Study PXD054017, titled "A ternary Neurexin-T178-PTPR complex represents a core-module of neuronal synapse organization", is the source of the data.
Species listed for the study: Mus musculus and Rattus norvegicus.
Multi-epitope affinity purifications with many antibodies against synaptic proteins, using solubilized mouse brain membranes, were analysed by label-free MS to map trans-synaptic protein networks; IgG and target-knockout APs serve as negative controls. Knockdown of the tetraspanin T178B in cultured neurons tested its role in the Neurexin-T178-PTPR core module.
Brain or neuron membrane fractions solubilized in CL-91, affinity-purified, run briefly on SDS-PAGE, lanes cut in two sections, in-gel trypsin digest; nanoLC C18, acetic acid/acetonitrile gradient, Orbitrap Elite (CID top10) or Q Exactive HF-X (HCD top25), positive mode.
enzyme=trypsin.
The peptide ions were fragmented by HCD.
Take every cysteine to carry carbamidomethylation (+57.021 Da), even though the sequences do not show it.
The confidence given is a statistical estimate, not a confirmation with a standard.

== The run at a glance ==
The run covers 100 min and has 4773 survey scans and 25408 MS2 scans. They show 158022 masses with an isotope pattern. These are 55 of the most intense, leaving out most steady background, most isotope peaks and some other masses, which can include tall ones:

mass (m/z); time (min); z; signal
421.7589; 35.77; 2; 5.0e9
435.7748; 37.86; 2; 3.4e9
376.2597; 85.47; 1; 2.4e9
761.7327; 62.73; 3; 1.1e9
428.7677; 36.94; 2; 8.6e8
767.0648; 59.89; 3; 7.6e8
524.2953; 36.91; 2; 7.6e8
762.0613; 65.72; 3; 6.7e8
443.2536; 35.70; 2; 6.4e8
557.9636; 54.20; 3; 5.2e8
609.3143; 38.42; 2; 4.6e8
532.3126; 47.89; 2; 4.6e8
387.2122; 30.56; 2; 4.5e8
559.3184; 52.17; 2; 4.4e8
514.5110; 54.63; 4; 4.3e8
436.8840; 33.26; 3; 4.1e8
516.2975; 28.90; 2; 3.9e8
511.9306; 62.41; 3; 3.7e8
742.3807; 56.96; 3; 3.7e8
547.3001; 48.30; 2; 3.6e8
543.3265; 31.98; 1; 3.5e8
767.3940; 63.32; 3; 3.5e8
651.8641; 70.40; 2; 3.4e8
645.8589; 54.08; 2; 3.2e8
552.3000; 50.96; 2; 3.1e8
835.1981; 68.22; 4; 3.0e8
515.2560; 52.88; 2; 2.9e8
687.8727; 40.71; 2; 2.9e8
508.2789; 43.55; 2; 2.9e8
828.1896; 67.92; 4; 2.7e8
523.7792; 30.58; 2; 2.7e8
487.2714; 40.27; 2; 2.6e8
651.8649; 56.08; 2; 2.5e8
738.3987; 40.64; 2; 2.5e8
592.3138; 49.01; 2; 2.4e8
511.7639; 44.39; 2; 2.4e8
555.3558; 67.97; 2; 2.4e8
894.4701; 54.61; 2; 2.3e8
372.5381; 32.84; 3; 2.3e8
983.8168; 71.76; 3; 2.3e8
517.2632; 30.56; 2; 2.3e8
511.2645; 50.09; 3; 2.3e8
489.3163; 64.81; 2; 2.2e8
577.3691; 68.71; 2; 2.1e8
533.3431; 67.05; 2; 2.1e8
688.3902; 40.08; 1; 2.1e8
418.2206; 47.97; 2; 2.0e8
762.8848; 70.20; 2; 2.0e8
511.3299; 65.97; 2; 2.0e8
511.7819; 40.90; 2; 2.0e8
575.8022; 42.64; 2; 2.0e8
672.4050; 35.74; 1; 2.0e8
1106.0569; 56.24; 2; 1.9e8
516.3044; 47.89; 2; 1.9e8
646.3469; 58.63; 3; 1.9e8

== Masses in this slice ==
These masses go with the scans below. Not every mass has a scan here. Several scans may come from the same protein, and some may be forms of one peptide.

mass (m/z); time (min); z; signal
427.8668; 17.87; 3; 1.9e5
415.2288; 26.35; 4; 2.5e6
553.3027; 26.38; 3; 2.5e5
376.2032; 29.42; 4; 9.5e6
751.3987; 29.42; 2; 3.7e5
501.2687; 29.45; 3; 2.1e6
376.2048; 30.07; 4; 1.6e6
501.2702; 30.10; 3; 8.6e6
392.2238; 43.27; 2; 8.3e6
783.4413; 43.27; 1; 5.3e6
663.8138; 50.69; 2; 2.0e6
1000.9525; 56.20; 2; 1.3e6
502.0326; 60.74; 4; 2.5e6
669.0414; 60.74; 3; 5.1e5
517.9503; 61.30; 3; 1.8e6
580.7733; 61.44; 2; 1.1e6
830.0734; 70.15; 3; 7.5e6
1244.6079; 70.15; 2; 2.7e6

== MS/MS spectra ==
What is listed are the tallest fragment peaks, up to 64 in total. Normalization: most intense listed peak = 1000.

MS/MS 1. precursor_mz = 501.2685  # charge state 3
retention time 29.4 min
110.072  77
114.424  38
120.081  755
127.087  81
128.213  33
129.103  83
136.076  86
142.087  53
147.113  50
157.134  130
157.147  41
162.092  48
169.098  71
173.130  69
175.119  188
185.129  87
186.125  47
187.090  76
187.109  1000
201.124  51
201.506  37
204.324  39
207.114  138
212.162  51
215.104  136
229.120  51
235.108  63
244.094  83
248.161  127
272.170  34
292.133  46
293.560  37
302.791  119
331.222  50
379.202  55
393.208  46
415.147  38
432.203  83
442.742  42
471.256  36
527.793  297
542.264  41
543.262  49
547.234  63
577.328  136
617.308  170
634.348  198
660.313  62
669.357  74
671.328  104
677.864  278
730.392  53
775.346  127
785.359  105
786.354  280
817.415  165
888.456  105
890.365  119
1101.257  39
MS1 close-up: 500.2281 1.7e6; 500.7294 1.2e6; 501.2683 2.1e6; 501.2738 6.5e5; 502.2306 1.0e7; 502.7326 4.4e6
What it could be:
#1 FSNVGLVHTSERR - 0.99
Source protein: SRC kinase signaling inhibitor 1 (Srcin1, Q9QXY2, Rattus norvegicus)
Fragment annotation: 110.072 = Imm-H, 120.081 = Imm-F, 175.119 = y1, 207.114 = a2, 235.108 = b2, 331.222 = y2, 393.208 = y6²⁺, 442.742 = y7²⁺, 527.793 = y9²⁺, 577.328 = y10²⁺, 634.348 = y11²⁺, 669.357 = y12-NH3²⁺, 677.864 = y12²⁺
Probably co-isolated: LDDLDCPR [z=2] - 229.120 = b2, 272.170 = y2, 432.203 = y3, 547.234 = y4, 660.313 = y5, 775.346 = y6, 890.365 = y7

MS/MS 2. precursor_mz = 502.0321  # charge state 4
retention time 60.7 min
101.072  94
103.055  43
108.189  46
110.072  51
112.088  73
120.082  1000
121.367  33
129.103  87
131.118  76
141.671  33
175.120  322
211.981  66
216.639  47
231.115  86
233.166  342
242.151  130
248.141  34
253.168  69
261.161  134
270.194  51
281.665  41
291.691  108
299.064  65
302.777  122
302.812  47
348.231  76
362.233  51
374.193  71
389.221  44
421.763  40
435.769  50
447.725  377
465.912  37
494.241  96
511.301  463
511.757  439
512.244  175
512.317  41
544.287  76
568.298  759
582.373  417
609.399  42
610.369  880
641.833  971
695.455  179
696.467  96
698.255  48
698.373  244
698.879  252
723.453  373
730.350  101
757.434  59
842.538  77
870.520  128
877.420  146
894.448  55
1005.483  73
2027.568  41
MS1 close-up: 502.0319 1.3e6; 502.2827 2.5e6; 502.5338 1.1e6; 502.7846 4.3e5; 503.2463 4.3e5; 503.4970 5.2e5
What it could be:
#1 LRSPGVLFLQFGEETRR - 0.99
Source protein: SRC kinase signaling inhibitor 1 (Srcin1, Q9QXY2, Rattus norvegicus)
Fragment annotation: 101.072 = Imm-Q, 112.088 = Imm-R-NH3, 120.082 = Imm-F, 175.120 = y1, 216.639 = y3²⁺, 233.166 = int(LF-CO), 242.151 = int(LQ), 253.168 = b2-NH3, 261.161 = int(LF), 270.194 = b2, 362.233 = b7²⁺, 374.193 = y6²⁺, 389.221 = int(FLQ), 435.769 = b8²⁺, 447.725 = y7²⁺, 465.912 = y11³⁺, 511.301 = b5, 511.757 = y8²⁺, 544.287 = y4-NH3, 568.298 = y9²⁺, 582.373 = a6, 610.369 = b6, 641.833 = y10²⁺, 695.455 = a7, 698.373 = y11²⁺, 698.879 = y11²⁺ M+1, 723.453 = b7, 730.350 = y6-NH3, 870.520 = b8, 877.420 = y7-NH3, 894.448 = y7, 1005.483 = y8-NH3

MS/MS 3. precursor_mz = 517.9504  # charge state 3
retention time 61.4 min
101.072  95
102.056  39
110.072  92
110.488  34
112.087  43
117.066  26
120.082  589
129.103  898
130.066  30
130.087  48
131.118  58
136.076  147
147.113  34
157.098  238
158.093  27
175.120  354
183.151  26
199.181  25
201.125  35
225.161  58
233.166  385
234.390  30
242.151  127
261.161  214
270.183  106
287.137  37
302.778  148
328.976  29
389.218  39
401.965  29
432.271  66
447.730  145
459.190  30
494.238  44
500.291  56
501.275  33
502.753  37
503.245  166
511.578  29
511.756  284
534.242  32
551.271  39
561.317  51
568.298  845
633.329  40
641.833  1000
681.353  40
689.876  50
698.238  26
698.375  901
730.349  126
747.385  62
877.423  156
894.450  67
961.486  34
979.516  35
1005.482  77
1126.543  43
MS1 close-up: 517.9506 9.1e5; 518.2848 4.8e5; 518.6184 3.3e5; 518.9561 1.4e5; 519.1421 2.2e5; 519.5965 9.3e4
Relative to scan 2, this peptide measures about 453.27 Da lighter. Recurring here: scan 2's y1, y7, y7²⁺, y8²⁺, y9²⁺, y10²⁺ and y11²⁺. Shifted by that mass: that scan's b6 to 157.098 (b2 here), b7 to 270.183 (b3 here).
What it could be:
#1 GVLFLQFGEETRR - 0.99
Source protein: SRC kinase signaling inhibitor 1 (Srcin1, Q9QXY2, Rattus norvegicus)
Fragment annotation: 101.072 = Imm-Q, 102.056 = Imm-E, 112.087 = Imm-R-NH3, 120.082 = Imm-F, 129.103 = a2, 157.098 = b2, 158.093 = y1-NH3, 175.120 = y1, 233.166 = int(LF-CO), 242.151 = int(LQ), 261.161 = int(LF), 270.183 = b3, 389.218 = int(FLQ), 432.271 = y3, 447.730 = y7²⁺, 502.753 = y8-H2O²⁺, 503.245 = y8-NH3²⁺, 511.756 = y8²⁺, 561.317 = y4, 568.298 = y9²⁺, 633.329 = y10-NH3²⁺, 641.833 = y10²⁺, 689.876 = y11-NH3²⁺, 698.375 = y11²⁺, 730.349 = y6-NH3, 747.385 = y6, 877.423 = y7-NH3, 894.450 = y7, 1005.482 = y8-NH3

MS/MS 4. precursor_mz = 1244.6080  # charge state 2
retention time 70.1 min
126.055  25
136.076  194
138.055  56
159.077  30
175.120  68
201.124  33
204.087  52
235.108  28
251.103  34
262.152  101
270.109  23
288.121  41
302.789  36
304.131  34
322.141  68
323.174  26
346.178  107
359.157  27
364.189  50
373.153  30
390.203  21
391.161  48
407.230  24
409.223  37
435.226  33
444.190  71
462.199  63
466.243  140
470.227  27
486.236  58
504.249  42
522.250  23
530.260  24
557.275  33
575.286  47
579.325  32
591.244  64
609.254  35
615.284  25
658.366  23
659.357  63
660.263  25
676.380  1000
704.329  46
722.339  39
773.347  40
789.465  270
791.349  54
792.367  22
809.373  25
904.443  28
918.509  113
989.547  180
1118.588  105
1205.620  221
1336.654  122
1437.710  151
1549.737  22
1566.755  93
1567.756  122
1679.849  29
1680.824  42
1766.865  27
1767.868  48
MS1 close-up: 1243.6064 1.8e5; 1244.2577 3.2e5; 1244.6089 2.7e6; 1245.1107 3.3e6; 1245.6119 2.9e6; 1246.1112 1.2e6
What it could be:
#1 LSYASAESLETMSEAELPLGFSR - 0.99
Source protein: SRC kinase signaling inhibitor 1 (Srcin1, Q9QXY2, Rattus norvegicus)
Fragment annotation: 136.076 = Imm-Y, 159.077 = int(AS), 175.120 = y1, 201.124 = b2, 235.108 = int(YA), 251.103 = int(SY), 262.152 = y2, 270.109 = int(SAE-H2O), 288.121 = int(SAE), 304.131 = int(SYA-H2O), 322.141 = int(SYA), 346.178 = b3-H2O, 359.157 = int(ASAE), 364.189 = b3, 407.230 = a4, 409.223 = y3, 435.226 = b4, 466.243 = y4, 504.249 = b5-H2O, 575.286 = b6-H2O, 579.325 = y5, 658.366 = y6-H2O, 659.357 = y6-NH3, 676.380 = y6, 704.329 = b7-H2O, 722.339 = b7, 789.465 = y7, 809.373 = b8, 904.443 = b9-H2O, 918.509 = y8, 989.547 = y9, 1118.588 = y10, 1205.620 = y11, 1336.654 = y12, 1437.710 = y13, 1549.737 = y14-NH3, 1566.755 = y14, 1567.756 = y14 M+1, 1679.849 = y15, 1766.865 = y16, 1767.868 = y16 M+1

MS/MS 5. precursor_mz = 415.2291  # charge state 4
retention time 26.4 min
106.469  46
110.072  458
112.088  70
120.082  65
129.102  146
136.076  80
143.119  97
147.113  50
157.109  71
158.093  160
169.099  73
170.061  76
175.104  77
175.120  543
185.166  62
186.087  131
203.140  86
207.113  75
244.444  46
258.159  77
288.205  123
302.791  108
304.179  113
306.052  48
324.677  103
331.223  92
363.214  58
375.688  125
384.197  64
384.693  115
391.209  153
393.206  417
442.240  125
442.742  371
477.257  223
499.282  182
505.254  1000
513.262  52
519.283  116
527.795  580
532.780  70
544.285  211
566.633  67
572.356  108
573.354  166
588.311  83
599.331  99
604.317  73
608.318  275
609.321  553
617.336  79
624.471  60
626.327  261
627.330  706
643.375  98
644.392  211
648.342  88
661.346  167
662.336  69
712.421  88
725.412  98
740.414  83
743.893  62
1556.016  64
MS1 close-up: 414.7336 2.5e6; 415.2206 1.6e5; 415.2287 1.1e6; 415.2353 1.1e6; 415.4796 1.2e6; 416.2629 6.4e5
Against scan 1, this peptide measures about 156.10 Da heavier. Recurring here: scan 1's y1, y2, y6²⁺, y7²⁺ and y9²⁺. Moved by the same mass: scan 1's b2 to 391.209 (b3 here).
What it could be:
#1 RFSNVGLVHTSERR - 0.99
Source protein: SRC kinase signaling inhibitor 1 (Srcin1, Q9QXY2, Rattus norvegicus)
Fragment annotation: 110.072 = Imm-H, 112.088 = Imm-R-NH3, 120.082 = Imm-F, 157.109 = y1-H2O, 158.093 = y1-NH3, 175.120 = y1, 304.179 = b2, 324.677 = y5²⁺, 331.223 = y2, 363.214 = a3, 384.197 = y6-H2O²⁺, 384.693 = y6-NH3²⁺, 391.209 = b3, 393.206 = y6²⁺, 442.742 = y7²⁺, 477.257 = a4, 499.282 = y8²⁺, 505.254 = b4, 519.283 = y9-NH3²⁺, 527.795 = y9²⁺, 604.317 = b5, 648.342 = y5, 661.346 = b6

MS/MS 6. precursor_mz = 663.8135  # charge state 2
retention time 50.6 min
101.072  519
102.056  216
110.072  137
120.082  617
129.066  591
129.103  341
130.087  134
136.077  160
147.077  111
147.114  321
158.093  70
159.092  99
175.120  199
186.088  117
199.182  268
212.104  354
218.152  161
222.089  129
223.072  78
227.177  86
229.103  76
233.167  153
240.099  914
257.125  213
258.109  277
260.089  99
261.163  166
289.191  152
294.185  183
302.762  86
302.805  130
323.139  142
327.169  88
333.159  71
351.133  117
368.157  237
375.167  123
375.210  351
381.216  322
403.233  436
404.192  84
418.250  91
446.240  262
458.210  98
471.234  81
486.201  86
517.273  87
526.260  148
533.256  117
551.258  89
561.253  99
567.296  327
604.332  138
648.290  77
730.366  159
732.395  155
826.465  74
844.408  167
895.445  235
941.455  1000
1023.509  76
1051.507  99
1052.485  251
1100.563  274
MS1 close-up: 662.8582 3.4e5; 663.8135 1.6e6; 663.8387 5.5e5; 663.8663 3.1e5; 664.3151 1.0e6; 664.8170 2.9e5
What it could be:
#1 EQQPNYWSFK - 0.99
Source protein: SRC kinase signaling inhibitor 1 (Srcin1, Q9QXY2, Rattus norvegicus)
Fragment annotation: 101.072 = Imm-Q, 102.056 = a1, 120.082 = Imm-F, 129.103 = y1-H2O, 130.087 = y1-NH3, 136.077 = Imm-Y, 147.114 = y1, 159.092 = Imm-W, 212.104 = int(PN), 240.099 = b2-H2O, 257.125 = int(QQ), 258.109 = b2, 294.185 = y2, 368.157 = b3-H2O, 375.167 = int(PNY), 381.216 = y3, 471.234 = y7²⁺, 526.260 = y8-H2O²⁺, 561.253 = int(PNYW), 567.296 = y4, 730.366 = y5, 844.408 = y6, 941.455 = y7, 1051.507 = y8-H2O, 1052.485 = y8-NH3

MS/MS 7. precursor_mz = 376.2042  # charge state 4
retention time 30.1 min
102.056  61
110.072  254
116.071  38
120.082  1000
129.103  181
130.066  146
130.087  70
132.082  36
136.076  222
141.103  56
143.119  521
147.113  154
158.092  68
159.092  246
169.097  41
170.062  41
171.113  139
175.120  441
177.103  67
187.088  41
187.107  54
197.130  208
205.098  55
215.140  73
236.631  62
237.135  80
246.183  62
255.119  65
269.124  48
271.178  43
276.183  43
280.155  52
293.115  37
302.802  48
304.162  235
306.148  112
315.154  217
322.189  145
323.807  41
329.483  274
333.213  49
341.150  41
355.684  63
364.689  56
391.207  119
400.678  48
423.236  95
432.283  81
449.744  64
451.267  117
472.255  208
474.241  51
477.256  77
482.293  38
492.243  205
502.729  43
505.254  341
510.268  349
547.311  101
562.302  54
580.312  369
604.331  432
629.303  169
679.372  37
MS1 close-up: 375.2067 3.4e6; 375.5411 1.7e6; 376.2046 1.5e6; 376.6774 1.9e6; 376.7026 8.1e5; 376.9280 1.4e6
Relative to scan 5, the neutral mass is about 156.10 Da lighter. Recurring here: that scan's b3, b4 and y1. Shifted by that mass, divided by the ion's charge: that scan's y5 to 492.243 (y4 here), y6²⁺ to 315.154 (y5²⁺ here), y7²⁺ to 364.689 (y6²⁺ here), y9²⁺ to 449.744 (y8²⁺ here).
What it could be:
#1 RFSNVGLVHTSER - 0.99
Source protein: SRC kinase signaling inhibitor 1 (Srcin1, Q9QXY2, Rattus norvegicus)
Fragment annotation: 102.056 = Imm-E, 110.072 = Imm-H, 120.082 = Imm-F, 143.119 = int(GL-CO), 158.092 = y1-NH3, 171.113 = int(GL), 175.120 = y1, 237.135 = int(VH), 276.183 = a2, 304.162 = y2, 306.148 = y5-H2O²⁺, 315.154 = y5²⁺, 355.684 = y6-H2O²⁺, 364.689 = y6²⁺, 391.207 = b3, 449.744 = y8²⁺, 451.267 = int(LVHT), 477.256 = a4, 492.243 = y4, 505.254 = b4, 629.303 = y5

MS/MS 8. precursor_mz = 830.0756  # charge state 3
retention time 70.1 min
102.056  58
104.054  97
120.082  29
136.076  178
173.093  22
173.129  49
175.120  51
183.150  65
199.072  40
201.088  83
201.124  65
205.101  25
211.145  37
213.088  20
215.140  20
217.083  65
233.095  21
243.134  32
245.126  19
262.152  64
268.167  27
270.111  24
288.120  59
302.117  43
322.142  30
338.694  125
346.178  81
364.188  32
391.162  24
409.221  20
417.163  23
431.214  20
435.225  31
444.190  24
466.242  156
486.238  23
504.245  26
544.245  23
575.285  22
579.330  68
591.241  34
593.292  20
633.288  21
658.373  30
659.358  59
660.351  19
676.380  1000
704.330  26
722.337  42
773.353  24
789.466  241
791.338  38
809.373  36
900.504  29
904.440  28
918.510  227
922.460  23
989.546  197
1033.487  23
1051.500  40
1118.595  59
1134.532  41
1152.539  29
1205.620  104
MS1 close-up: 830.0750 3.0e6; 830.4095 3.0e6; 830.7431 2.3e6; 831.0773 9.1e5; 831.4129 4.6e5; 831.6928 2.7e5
The same neutral mass as scan 4, at another charge and at about the same time. Recurring here: scan 4's y4, y5, y6, y7, y8, y9, y10 and y11.
What it could be:
#1 LSYASAESLETMSEAELPLGFSR - 0.99
Source protein: SRC kinase signaling inhibitor 1 (Srcin1, Q9QXY2, Rattus norvegicus)
Fragment annotation: 102.056 = Imm-E, 104.054 = Imm-M, 120.082 = Imm-F, 136.076 = Imm-Y, 173.093 = int(AE-CO), 173.129 = a2, 175.120 = y1, 183.150 = int(LP-CO), 199.072 = int(ES-H2O), 201.088 = int(AE), 201.124 = b2, 205.101 = int(TM-CO), 211.145 = int(LP), 215.140 = int(LE-CO), 217.083 = int(ES), 233.095 = int(TM), 243.134 = int(LE), 245.126 = y2-NH3, 262.152 = y2, 268.167 = int(PLG), 270.111 = int(SAE-H2O), 288.120 = int(SAE), 322.142 = int(SYA), 338.694 = y6²⁺, 346.178 = b3-H2O, 364.188 = b3, 409.221 = y3, 417.163 = int(SEAE), 431.214 = int(SLET), 435.225 = b4, 466.242 = y4, 504.245 = b5-H2O, 575.285 = b6-H2O, 579.330 = y5, 593.292 = b6, 658.373 = y6-H2O, 659.358 = y6-NH3, 676.380 = y6, 704.330 = b7-H2O, 722.337 = b7, 789.466 = y7, 809.373 = b8, 900.504 = y8-H2O, 904.440 = b9-H2O, 918.510 = y8, 922.460 = b9, 989.546 = y9, 1033.487 = b10-H2O, 1051.500 = b10, 1118.595 = y10, 1134.532 = b11-H2O, 1152.539 = b11, 1205.620 = y11

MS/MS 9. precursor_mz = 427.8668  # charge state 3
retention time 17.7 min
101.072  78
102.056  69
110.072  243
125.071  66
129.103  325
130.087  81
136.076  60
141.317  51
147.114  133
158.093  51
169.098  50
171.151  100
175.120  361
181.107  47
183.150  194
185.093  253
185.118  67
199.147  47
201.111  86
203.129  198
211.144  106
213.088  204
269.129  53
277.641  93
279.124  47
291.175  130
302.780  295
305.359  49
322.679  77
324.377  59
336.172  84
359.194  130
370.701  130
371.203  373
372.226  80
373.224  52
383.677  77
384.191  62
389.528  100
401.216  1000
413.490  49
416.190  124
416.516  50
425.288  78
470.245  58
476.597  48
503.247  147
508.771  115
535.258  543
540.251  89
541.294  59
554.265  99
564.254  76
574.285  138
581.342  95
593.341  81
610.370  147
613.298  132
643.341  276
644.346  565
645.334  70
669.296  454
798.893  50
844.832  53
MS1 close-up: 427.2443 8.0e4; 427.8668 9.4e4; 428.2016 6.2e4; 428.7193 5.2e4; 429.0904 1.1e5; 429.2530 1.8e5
What it could be:
#1 DPGGRGEPDPER - 0.99
Source protein: SRC kinase signaling inhibitor 1 (Srcin1, Q9QXY2, Rattus norvegicus)
Fragment annotation: 102.056 = Imm-E, 158.093 = y1-NH3, 175.120 = y1, 185.093 = a2, 201.111 = y3²⁺, 213.088 = b2, 383.677 = b8²⁺, 384.191 = y3-NH3, 389.528 = y11³⁺, 401.216 = y3, 535.258 = y10²⁺, 540.251 = b6, 613.298 = y5, 669.296 = b7

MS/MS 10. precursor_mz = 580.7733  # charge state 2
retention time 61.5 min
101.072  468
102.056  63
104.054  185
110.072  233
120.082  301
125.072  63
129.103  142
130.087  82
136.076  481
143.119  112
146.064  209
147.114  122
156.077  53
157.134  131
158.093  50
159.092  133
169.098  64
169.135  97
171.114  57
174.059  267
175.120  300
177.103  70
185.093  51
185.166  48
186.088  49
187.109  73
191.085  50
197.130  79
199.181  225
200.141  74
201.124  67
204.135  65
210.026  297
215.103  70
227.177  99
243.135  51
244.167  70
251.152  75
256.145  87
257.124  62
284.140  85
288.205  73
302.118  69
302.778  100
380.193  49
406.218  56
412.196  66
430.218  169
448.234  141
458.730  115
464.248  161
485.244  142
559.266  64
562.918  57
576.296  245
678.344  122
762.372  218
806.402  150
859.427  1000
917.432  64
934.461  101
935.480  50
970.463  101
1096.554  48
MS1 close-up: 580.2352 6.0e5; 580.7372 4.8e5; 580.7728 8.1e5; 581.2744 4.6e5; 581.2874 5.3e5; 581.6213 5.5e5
What it could be:
#1 (ac)-MQPWQCLR - 0.99
Source protein: SRC kinase signaling inhibitor 1 (Srcin1, Q9QXY2, Rattus norvegicus)
Fragment annotation: 101.072 = Imm-Q, 104.054 = Imm-M, 146.064 = a1, 158.093 = y1-NH3, 159.092 = Imm-W, 174.059 = b1, 175.120 = y1, 288.205 = y2, 302.118 = b2, 430.218 = y6²⁺, 448.234 = y3, 559.266 = y4-NH3, 576.296 = y4, 762.372 = y5, 859.427 = y6, 970.463 = y7-NH3

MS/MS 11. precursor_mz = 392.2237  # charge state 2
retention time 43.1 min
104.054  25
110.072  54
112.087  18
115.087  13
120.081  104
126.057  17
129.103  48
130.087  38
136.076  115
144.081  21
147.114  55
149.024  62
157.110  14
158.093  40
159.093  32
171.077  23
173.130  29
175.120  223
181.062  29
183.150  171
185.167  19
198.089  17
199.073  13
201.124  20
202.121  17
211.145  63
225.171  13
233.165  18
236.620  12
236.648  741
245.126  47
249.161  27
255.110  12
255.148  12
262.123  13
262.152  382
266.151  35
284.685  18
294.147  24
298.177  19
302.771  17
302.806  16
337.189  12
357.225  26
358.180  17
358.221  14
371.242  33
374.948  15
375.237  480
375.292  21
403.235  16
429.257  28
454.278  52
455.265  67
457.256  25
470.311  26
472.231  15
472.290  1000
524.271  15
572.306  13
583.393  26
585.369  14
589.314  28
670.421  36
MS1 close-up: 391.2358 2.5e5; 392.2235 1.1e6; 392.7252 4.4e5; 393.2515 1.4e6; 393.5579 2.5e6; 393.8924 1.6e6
What it could be:
#1 (pyro)-QSLPLSR - 0.99
Source protein: SRC kinase signaling inhibitor 1 (Srcin1, Q9QXY2, Rattus norvegicus)
Fragment annotation: 112.087 = Imm-R-NH3, 157.110 = y1-H2O, 158.093 = y1-NH3, 171.077 = a2, 173.130 = int(SL-CO), 175.120 = y1, 181.062 = b2-H2O, 183.150 = int(LP-CO), 199.073 = b2, 201.124 = int(SL), 211.145 = int(LP), 236.648 = y4²⁺, 245.126 = y2-NH3, 262.152 = y2, 294.147 = b3-H2O, 298.177 = int(SLP), 357.225 = y3-H2O, 375.237 = y3, 454.278 = y4-H2O, 455.265 = y4-NH3, 472.290 = y4, 585.369 = y5

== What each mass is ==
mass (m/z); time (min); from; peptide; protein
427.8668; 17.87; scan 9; DPGGRGEPDPER; Srcin1
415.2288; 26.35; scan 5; RFSNVGLVHTSERR; Srcin1
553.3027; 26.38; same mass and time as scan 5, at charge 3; RFSNVGLVHTSERR; Srcin1
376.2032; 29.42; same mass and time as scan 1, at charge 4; FSNVGLVHTSERR; Srcin1
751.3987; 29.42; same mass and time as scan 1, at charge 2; FSNVGLVHTSERR; Srcin1
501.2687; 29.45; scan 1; FSNVGLVHTSERR; Srcin1
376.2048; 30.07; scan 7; RFSNVGLVHTSER; Srcin1
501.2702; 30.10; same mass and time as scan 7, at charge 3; RFSNVGLVHTSER; Srcin1
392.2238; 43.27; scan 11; (pyro)-QSLPLSR; Srcin1
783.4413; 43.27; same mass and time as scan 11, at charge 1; (pyro)-QSLPLSR; Srcin1
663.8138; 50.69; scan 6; EQQPNYWSFK; Srcin1
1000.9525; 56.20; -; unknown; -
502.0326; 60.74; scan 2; LRSPGVLFLQFGEETRR; Srcin1
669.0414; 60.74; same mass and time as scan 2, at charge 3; LRSPGVLFLQFGEETRR; Srcin1
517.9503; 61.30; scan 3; GVLFLQFGEETRR; Srcin1
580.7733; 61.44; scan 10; (ac)-MQPWQCLR; Srcin1
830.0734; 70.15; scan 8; LSYASAESLETMSEAELPLGFSR; Srcin1
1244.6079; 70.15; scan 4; LSYASAESLETMSEAELPLGFSR; Srcin1

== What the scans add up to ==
- Scans 1, 2, 3, 4, 5, 6, 7, 8, 9, 10 and 11: 10 peptides of SRC kinase signaling inhibitor 1 (Srcin1, Q9QXY2, Rattus norvegicus). These scans cover residues 1-8, 34-45, 77-90, 141-150, 171-193, 199-205 and 212-228 of its 1197 residues.